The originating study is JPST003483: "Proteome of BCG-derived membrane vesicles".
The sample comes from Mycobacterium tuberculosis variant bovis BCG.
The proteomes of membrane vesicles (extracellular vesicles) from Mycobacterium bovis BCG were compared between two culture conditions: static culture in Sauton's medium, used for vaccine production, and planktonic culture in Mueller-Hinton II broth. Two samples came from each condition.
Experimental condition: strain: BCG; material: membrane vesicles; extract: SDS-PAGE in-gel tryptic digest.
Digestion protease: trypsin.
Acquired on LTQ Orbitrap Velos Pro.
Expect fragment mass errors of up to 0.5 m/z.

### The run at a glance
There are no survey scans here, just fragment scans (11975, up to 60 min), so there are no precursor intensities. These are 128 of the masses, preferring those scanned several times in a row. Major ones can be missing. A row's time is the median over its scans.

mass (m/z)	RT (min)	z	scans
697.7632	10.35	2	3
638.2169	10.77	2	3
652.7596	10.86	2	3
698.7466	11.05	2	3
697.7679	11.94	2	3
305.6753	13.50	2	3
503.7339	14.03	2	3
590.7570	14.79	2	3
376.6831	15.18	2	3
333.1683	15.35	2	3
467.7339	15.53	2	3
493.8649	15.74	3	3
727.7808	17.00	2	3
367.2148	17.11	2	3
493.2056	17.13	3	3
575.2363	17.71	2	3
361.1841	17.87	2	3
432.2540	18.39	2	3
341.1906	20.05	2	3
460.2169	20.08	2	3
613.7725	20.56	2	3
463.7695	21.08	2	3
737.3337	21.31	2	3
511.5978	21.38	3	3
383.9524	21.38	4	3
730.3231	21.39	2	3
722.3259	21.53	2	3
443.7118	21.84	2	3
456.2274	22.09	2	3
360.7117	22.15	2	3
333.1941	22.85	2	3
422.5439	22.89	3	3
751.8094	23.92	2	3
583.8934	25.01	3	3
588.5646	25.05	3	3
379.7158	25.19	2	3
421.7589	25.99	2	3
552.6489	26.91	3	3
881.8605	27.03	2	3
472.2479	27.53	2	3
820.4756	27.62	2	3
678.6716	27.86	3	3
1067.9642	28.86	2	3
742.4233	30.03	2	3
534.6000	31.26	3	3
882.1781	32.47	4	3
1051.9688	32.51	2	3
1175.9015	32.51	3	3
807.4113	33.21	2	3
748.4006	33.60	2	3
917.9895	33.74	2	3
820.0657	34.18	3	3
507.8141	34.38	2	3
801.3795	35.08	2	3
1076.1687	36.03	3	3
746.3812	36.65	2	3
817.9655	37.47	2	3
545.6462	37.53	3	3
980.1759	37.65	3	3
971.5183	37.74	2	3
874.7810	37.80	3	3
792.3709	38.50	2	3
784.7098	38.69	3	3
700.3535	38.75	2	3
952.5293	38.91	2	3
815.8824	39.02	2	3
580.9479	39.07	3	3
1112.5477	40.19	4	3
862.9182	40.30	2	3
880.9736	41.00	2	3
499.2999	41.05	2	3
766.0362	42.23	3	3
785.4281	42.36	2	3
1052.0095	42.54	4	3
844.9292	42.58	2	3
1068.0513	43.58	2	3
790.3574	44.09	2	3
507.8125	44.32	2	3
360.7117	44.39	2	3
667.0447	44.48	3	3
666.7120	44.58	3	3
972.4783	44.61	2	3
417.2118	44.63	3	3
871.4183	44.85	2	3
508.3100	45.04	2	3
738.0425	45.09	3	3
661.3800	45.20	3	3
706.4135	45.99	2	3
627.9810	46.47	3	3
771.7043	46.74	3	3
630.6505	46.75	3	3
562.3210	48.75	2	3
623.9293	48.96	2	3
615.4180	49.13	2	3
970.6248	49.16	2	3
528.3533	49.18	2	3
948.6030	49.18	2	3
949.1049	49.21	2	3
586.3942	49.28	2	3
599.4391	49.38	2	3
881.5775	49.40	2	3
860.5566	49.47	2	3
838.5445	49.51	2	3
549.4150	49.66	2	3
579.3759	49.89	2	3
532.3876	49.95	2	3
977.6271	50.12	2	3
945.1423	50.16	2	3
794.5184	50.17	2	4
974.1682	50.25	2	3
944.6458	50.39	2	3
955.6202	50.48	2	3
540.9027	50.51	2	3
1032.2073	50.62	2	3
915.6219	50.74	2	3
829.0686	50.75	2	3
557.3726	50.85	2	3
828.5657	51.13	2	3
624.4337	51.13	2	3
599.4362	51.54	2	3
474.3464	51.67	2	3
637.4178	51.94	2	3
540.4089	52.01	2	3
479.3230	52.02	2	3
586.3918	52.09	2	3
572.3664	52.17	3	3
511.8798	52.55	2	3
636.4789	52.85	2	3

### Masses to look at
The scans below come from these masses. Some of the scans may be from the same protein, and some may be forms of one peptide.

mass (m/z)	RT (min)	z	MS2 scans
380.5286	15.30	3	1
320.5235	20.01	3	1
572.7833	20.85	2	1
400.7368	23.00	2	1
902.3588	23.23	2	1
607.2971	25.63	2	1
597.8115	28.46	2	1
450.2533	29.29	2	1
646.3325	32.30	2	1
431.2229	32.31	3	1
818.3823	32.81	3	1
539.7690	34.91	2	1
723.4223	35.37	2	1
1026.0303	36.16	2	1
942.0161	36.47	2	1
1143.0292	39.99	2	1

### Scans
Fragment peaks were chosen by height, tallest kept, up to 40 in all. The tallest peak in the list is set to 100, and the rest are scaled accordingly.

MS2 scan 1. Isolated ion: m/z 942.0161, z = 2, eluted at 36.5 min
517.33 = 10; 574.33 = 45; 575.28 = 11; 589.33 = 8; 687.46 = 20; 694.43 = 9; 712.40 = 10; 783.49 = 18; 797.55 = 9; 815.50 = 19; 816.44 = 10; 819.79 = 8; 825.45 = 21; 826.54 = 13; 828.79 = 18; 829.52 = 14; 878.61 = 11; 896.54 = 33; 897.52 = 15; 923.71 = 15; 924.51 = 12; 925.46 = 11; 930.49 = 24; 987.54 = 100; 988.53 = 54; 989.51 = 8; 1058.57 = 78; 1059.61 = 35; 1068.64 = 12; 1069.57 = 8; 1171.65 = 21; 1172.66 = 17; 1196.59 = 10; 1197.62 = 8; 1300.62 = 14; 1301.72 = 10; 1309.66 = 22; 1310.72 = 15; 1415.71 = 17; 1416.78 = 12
Annotated peaks:
- y5, 517.33
- y6, 574.33
- y6 isotope, 575.28
- y7, 687.46
- b7-H2O, 694.43
- b7, 712.40
- a8 or y8-H2O, 797.55
- y8, 815.50
- y8 isotope, 816.44
- b8, 825.45
- b8 isotope, 826.54
- b9, 896.54
- b9 isotope, 897.52
- y9, 930.49
- y10, 987.54
- y10 isotope, 988.53
- y11, 1058.57
- y11 isotope, 1059.61
- b11, 1068.64
- b11 isotope, 1069.57
- y12, 1171.65
- y12 isotope, 1172.66
- b12, 1196.59
- b12 isotope, 1197.62
- y13, 1300.62
- y13 isotope, 1301.72
- b13, 1309.66
- b13 isotope, 1310.72
- y14, 1415.71
- y14 isotope, 1416.78
Leading candidate: LLAGLDELAGDQLGGSVVR (very strong)

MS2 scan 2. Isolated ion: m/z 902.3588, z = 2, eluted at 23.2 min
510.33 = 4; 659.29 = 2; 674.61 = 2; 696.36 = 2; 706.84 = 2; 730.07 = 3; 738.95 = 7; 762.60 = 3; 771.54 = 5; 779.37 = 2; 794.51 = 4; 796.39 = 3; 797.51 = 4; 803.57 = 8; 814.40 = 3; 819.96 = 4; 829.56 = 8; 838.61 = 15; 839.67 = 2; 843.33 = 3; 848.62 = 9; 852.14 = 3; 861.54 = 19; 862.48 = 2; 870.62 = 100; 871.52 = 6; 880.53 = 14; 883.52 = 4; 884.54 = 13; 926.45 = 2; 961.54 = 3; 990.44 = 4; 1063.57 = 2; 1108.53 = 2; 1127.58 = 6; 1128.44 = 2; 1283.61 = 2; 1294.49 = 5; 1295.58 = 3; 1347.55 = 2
Annotated peaks:
- y4, 510.33
- b6-H2O, 659.29
- y6, 696.36
- y12++, 738.95
- b7-H2O, 796.39
- y13++, 803.57
- b7, 814.40
- y7, 843.33
- y14++, 852.14
- b8, 961.54
- y8, 990.44
- b9, 1108.53
- y9, 1127.58
- y9 isotope, 1128.44
- b11, 1294.49
- b11 isotope, 1295.58
- y11, 1347.55
Leading candidate: TPEEGYHFM[+15.9949]ADM[+15.9949]TDK (very strong)

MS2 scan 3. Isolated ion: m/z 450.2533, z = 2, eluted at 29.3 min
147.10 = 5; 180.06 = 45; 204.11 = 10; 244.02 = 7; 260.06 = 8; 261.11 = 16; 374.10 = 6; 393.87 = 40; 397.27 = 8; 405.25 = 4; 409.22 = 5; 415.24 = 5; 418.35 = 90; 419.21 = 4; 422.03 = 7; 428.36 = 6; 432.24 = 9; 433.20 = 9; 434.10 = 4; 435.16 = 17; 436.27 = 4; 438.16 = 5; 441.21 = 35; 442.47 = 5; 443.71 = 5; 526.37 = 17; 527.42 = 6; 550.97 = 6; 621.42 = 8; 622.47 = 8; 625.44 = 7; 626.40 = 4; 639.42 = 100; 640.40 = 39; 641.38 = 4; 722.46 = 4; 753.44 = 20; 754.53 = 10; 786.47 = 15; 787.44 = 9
Annotated peaks:
- y1, 147.10
- y2, 260.06
- b2, 261.11
- b3, 374.10
- y6++, 393.87
- y3, 397.27
- precursor-H2O++, 441.21
- y4, 526.37
- y4 isotope, 527.42
- y5-H2O, 621.42
- y5, 639.42
- b6, 753.44
- b6 isotope, 754.53
- y6, 786.47
- y6 isotope, 787.44
Leading candidate: IM[+15.9949]LEHIK (very strong)

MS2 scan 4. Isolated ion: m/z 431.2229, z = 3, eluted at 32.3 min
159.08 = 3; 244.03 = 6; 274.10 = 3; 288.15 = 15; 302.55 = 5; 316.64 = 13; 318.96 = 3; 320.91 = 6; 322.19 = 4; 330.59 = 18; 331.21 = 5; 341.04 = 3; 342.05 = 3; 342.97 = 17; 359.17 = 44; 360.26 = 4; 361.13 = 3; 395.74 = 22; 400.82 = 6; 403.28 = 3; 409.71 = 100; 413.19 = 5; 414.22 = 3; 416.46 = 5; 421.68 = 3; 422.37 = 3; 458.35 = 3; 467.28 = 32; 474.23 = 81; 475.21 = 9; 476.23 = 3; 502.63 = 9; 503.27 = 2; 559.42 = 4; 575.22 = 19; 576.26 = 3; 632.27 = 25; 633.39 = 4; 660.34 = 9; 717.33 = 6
Annotated peaks:
- immonium W, 159.08
- y2, 288.15
- b6++, 316.64
- y5++, 330.59
- y3, 359.17
- y3 isotope, 360.26
- b7++, 409.71
- b8++, 467.28
- y4, 474.23
- y4 isotope, 475.21
- b9++, 502.63
- b10++, 559.42
- b5, 575.22
- b5 isotope, 576.26
- b6, 632.27
- b6 isotope, 633.39
- y5, 660.34
- y6, 717.33
Leading candidate: GRFDVGWDALR (very strong)

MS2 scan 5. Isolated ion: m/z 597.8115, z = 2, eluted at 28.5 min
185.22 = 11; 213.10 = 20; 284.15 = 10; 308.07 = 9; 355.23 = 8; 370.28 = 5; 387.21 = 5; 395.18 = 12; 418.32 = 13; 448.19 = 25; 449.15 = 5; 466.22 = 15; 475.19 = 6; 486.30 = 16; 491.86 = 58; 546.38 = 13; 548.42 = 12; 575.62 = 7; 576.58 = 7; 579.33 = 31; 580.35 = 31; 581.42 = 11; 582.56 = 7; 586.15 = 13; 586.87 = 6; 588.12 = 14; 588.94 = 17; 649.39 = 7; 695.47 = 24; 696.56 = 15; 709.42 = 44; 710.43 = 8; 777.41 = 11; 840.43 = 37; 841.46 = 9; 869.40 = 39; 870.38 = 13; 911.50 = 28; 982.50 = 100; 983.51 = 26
Annotated peaks: none
Leading candidate: unidentified

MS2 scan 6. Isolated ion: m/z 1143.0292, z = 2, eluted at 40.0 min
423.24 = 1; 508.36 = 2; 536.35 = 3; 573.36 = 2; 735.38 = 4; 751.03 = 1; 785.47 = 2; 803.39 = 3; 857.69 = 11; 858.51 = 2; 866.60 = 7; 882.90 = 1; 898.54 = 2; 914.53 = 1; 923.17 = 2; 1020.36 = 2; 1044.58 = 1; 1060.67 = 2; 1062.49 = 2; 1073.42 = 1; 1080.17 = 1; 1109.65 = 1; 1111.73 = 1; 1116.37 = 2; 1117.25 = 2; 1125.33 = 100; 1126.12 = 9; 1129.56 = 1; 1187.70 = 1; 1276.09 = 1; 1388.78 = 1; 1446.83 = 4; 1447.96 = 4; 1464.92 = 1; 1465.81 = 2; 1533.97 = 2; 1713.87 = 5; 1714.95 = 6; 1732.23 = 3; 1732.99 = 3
Annotated peaks: none
Leading candidate: no peptide assigned

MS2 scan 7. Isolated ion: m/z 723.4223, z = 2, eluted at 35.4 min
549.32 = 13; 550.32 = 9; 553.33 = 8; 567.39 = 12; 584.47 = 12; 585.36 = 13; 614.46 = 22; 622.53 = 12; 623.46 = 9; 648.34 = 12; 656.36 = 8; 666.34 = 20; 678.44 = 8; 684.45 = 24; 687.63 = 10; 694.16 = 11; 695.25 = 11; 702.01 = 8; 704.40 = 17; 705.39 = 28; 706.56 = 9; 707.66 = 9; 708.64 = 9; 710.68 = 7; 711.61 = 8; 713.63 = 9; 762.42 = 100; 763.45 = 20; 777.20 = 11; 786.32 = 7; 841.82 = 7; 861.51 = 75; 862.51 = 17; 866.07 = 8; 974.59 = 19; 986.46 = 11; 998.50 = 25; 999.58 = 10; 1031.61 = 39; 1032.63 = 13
Annotated peaks:
- y4-NH3, 549.32
- b6-H2O, 567.39
- b6, 585.36
- y5-NH3, 648.34
- a7, 656.36
- b7-H2O, 666.34
- b7, 684.45
- y6, 762.42
- y7, 861.51
- y8, 974.59
- y9, 1031.61
- y9 isotope, 1032.63
Leading candidate: LSTLGIVPVEVYR (strong)

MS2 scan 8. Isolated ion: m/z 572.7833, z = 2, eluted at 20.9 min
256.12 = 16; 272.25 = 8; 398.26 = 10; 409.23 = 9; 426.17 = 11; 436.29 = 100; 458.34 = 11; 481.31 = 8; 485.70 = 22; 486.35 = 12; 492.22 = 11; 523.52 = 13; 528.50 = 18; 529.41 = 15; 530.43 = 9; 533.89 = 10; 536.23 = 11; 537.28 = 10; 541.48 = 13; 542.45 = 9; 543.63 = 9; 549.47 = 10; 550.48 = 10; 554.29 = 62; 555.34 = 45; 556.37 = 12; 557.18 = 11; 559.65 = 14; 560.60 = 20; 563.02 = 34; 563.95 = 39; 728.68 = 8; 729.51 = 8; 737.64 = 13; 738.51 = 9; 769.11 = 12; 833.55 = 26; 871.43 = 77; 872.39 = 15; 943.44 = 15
Annotated peaks:
- b3-H2O, 256.12
- y7++, 436.29
- precursor-H2O++, 563.95
- y7, 871.43
- y7 isotope, 872.39
Leading candidate: SSVPNENIER (very weak)

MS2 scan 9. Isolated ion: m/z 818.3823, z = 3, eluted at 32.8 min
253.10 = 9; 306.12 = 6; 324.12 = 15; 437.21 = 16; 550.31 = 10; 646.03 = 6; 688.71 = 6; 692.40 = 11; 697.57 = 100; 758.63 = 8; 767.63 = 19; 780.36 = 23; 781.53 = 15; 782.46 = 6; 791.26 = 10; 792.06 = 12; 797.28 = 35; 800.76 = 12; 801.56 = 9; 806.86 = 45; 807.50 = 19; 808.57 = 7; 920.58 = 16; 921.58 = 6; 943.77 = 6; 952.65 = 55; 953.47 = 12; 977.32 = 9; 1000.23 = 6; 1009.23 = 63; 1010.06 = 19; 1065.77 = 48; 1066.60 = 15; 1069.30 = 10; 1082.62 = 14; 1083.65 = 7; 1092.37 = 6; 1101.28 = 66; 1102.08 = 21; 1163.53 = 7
Annotated peaks:
- b2, 253.10
- b3-H2O, 306.12
- b3, 324.12
- b4, 437.21
- b5, 550.31
- b12++, 646.03
- y6, 692.40
- b14-H2O++, 758.63
- b14++, 767.63
- y21+++, 780.36
- y7, 807.50
- y7 isotope, 808.57
- y8, 920.58
- y8 isotope, 921.58
- y17++, 952.65
- y18-H2O++, 1000.23
- y18++, 1009.23
- y19++, 1065.77
- y20++, 1101.28
- y10, 1163.53
Leading candidate: DHAILGNIGHFDNEIDM[+15.9949]AGLER (strong)

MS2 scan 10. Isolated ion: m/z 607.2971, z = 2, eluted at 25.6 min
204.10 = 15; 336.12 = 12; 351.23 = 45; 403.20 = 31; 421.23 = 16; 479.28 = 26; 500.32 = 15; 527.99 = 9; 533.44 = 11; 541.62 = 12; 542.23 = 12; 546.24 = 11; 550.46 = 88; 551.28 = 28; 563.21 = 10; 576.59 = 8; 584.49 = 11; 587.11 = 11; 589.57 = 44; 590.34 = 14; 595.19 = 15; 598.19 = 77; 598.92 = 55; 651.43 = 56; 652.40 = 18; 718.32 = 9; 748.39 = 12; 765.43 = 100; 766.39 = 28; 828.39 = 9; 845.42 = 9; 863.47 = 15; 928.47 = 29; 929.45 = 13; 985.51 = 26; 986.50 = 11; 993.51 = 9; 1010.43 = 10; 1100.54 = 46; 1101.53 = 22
Annotated peaks:
- y2, 204.10
- y3, 351.23
- a4, 421.23
- y4, 479.28
- b5-NH3, 546.24
- y5, 550.46
- y5 isotope, 551.28
- b5, 563.21
- precursor-H2O++, 598.19
- y6, 651.43
- y6 isotope, 652.40
- b7-NH3, 718.32
- y7-NH3, 748.39
- y7, 765.43
- y7 isotope, 766.39
- b8-H2O, 845.42
- b8, 863.47
- y8, 928.47
- y8 isotope, 929.45
- y9, 985.51
- y9 isotope, 986.50
- b9-NH3, 993.51
- b9, 1010.43
- y10, 1100.54
- y10 isotope, 1101.53
Leading candidate: LN[+0.9840]GYNTAQFGK (very strong)

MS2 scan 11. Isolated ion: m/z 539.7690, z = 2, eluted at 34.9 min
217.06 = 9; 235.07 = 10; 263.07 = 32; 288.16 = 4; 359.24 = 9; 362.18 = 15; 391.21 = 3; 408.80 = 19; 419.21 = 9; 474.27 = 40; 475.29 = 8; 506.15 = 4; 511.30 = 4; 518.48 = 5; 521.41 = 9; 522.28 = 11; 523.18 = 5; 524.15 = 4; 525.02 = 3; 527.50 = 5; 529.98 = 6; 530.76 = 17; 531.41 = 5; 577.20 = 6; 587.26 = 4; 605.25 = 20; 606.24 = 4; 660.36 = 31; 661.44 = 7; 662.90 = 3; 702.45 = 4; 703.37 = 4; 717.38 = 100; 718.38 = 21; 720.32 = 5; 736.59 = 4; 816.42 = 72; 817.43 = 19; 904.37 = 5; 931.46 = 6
Relative to scan 4, the neutral mass is about 213.12 Da lighter. The peaks in common include that scan's y2, y3, y4, y5 and y6. Moved by the same mass: that scan's b5 to 362.18 (b3 here), b6 to 419.21 (b4 here).
Annotated peaks:
- a2, 235.07
- b2, 263.07
- y2, 288.16
- y3, 359.24
- b3, 362.18
- a4, 391.21
- y7++, 408.80
- b4, 419.21
- y4, 474.27
- y4 isotope, 475.29
- precursor-H2O++, 530.76
- a5, 577.20
- b5-H2O, 587.26
- b5, 605.25
- b5 isotope, 606.24
- y5, 660.36
- y5 isotope, 661.44
- y6, 717.38
- y6 isotope, 718.38
- b6, 720.32
- y7, 816.42
- y7 isotope, 817.43
- b8, 904.37
- y8, 931.46
Leading candidate: FDVGWDALR (very strong)

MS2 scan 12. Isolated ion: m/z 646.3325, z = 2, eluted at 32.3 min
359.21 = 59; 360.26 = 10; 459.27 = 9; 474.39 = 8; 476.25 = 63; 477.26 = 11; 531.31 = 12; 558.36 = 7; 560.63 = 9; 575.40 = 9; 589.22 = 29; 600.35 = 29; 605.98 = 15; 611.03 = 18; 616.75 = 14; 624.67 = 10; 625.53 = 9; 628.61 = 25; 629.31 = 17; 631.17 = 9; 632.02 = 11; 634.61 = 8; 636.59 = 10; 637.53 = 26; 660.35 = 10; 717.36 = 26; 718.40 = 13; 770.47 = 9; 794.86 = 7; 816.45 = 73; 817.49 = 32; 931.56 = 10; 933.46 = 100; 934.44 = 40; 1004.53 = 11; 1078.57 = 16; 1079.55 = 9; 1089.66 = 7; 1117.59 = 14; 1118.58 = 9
Same neutral mass as scan 4, at another charge and at about the same time. Recurring here: scan 4's b5, y3, y4, y5 and y6.
Annotated peaks:
- y3, 359.21
- y3 isotope, 360.26
- b4-NH3, 459.27
- y4, 474.39
- b4, 476.25
- b4 isotope, 477.26
- b5-NH3, 558.36
- b5, 575.40
- precursor-H2O++, 637.53
- y5, 660.35
- y6, 717.36
- y6 isotope, 718.40
- y7, 816.45
- y7 isotope, 817.49
- y8, 931.56
- b8, 933.46
- b8 isotope, 934.44
- b9, 1004.53
- y9, 1078.57
- y9 isotope, 1079.55
- a10, 1089.66
- b10, 1117.59
- b10 isotope, 1118.58
Leading candidate: GRFDVGWDALR (very strong)

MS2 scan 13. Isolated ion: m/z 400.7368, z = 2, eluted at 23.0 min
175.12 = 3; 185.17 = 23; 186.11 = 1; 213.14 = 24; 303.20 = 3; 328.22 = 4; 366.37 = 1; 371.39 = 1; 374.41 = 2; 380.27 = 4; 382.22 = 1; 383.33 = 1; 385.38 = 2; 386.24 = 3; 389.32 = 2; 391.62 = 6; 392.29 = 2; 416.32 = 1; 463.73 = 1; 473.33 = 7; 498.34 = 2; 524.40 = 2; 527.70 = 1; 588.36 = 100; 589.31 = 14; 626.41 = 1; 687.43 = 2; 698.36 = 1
Annotated peaks:
- y1, 175.12
- a2, 185.17
- b2, 213.14
- y2, 303.20
- b3, 328.22
- y3, 416.32
- y4, 473.33
- b5, 498.34
- y5, 588.36
- y5 isotope, 589.31
- b6, 626.41
- y6, 687.43
Leading candidate: LVDGLQR (very strong)

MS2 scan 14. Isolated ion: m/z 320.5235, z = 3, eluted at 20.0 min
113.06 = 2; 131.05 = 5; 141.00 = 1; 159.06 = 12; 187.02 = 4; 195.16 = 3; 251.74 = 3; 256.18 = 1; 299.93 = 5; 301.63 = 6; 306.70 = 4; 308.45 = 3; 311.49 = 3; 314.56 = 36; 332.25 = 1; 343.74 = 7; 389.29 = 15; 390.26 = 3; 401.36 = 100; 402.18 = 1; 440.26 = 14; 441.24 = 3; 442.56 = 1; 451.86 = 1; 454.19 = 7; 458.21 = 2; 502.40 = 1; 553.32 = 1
Annotated peaks:
- a2, 131.05
- b2, 159.06
- y4++, 195.16
- y5++, 251.74
- y6++, 308.45
- y4, 389.29
- y4 isotope, 390.26
- y8++, 401.36
- b5-H2O, 440.26
- b5-H2O isotope, 441.24
- b5, 458.21
Leading candidate: GTDALIGGKK (very strong)

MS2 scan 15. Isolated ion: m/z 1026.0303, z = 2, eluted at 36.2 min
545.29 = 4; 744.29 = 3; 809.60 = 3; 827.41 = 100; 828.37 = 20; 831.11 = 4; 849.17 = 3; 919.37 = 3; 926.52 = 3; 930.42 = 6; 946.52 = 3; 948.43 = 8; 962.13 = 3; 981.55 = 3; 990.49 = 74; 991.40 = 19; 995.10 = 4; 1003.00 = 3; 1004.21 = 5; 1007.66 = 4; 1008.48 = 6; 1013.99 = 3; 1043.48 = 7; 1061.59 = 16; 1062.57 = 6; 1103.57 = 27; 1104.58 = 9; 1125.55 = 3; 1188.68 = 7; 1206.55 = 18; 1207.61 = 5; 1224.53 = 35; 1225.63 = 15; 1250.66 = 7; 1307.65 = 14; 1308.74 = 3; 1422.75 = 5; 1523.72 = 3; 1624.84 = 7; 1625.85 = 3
Annotated peaks:
- y4, 545.29
- b7, 744.29
- y7, 827.41
- y7 isotope, 828.37
- b9-H2O, 930.42
- b9, 948.43
- y8, 990.49
- y8 isotope, 991.40
- b10-H2O, 1043.48
- b10, 1061.59
- b10 isotope, 1062.57
- y9, 1103.57
- y9 isotope, 1104.58
- b11-H2O, 1206.55
- b11, 1224.53
- b11 isotope, 1225.63
- y10, 1250.66
- y11, 1307.65
- y11 isotope, 1308.74
- y12, 1422.75
- y13, 1523.72
- y14, 1624.84
- y14 isotope, 1625.85
Leading candidate: VDLVTTDGFLYPNAELQR (very strong)

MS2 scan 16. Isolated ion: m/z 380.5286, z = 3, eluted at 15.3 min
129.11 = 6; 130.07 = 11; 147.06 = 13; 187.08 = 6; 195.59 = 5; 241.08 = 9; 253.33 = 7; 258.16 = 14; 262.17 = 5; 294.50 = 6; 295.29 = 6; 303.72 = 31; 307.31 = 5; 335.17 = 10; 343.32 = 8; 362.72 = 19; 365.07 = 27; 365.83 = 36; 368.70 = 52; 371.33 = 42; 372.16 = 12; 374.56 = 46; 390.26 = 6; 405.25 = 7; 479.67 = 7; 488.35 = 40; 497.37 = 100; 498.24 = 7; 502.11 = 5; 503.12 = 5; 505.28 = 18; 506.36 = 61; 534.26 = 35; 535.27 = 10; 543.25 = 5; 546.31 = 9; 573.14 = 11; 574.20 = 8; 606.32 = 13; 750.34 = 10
Annotated peaks:
- y1-H2O, 129.11
- y1-NH3 or b2++, 130.07
- y1, 147.06
- y3++, 195.59
- b2-NH3, 241.08
- y4++, 253.33
- b2, 258.16
- y2, 262.17
- y5++, 303.72
- precursor-H2O+++, 374.56
- y3, 390.26
- b3, 405.25
- b8-H2O++, 488.35
- b8++, 497.37
- y4, 505.28
- b4, 534.26
- b4 isotope, 535.27
- y5, 606.32
- b6, 750.34
Leading candidate: TRFETDKDK (very strong)

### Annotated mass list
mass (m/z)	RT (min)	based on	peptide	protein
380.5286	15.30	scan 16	TRFETDKDK	ahcY
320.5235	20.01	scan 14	GTDALIGGKK	ahcY
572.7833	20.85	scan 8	SSVPNENIER (only a guess)	Rv2603c, if the peptide is right
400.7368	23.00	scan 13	LVDGLQR	atsD
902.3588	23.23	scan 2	TPEEGYHFM[+15.9949]ADM[+15.9949]TDK	atsD
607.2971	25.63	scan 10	LN[+0.9840]GYNTAQFGK	atsD
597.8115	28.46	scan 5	unknown	-
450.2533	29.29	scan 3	IM[+15.9949]LEHIK	ahcY
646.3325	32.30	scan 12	GRFDVGWDALR	atsD
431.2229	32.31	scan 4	GRFDVGWDALR	atsD
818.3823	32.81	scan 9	DHAILGNIGHFDNEIDM[+15.9949]AGLER	ahcY
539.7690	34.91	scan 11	FDVGWDALR	atsD
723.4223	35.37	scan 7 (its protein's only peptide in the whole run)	LSTLGIVPVEVYR	ImmA/IrrE family metallo-endopeptidase (A0AB73YRX8) (rests on one peptide)
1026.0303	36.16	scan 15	VDLVTTDGFLYPNAELQR	coaA
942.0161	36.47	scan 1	LLAGLDELAGDQLGGSVVR	pks12
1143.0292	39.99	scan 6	unknown	-

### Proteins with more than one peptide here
- Scans 2, 4, 10, 11, 12 and 13: 5 peptides of Possible arylsulfatase AtsD (Aryl-sulfate sulphohydrolase) (Arylsulphatase) (atsD, I6XVW9). These scans cover residues 137-147, 202-216, 258-268 and 329-335 of its 787 residues.
- Scans 3, 9, 14 and 16: 4 peptides of Adenosylhomocysteinase (ahcY, P9WGV3). These scans cover residues 196-204, 268-277, 344-350 and 354-375 of its 495 residues.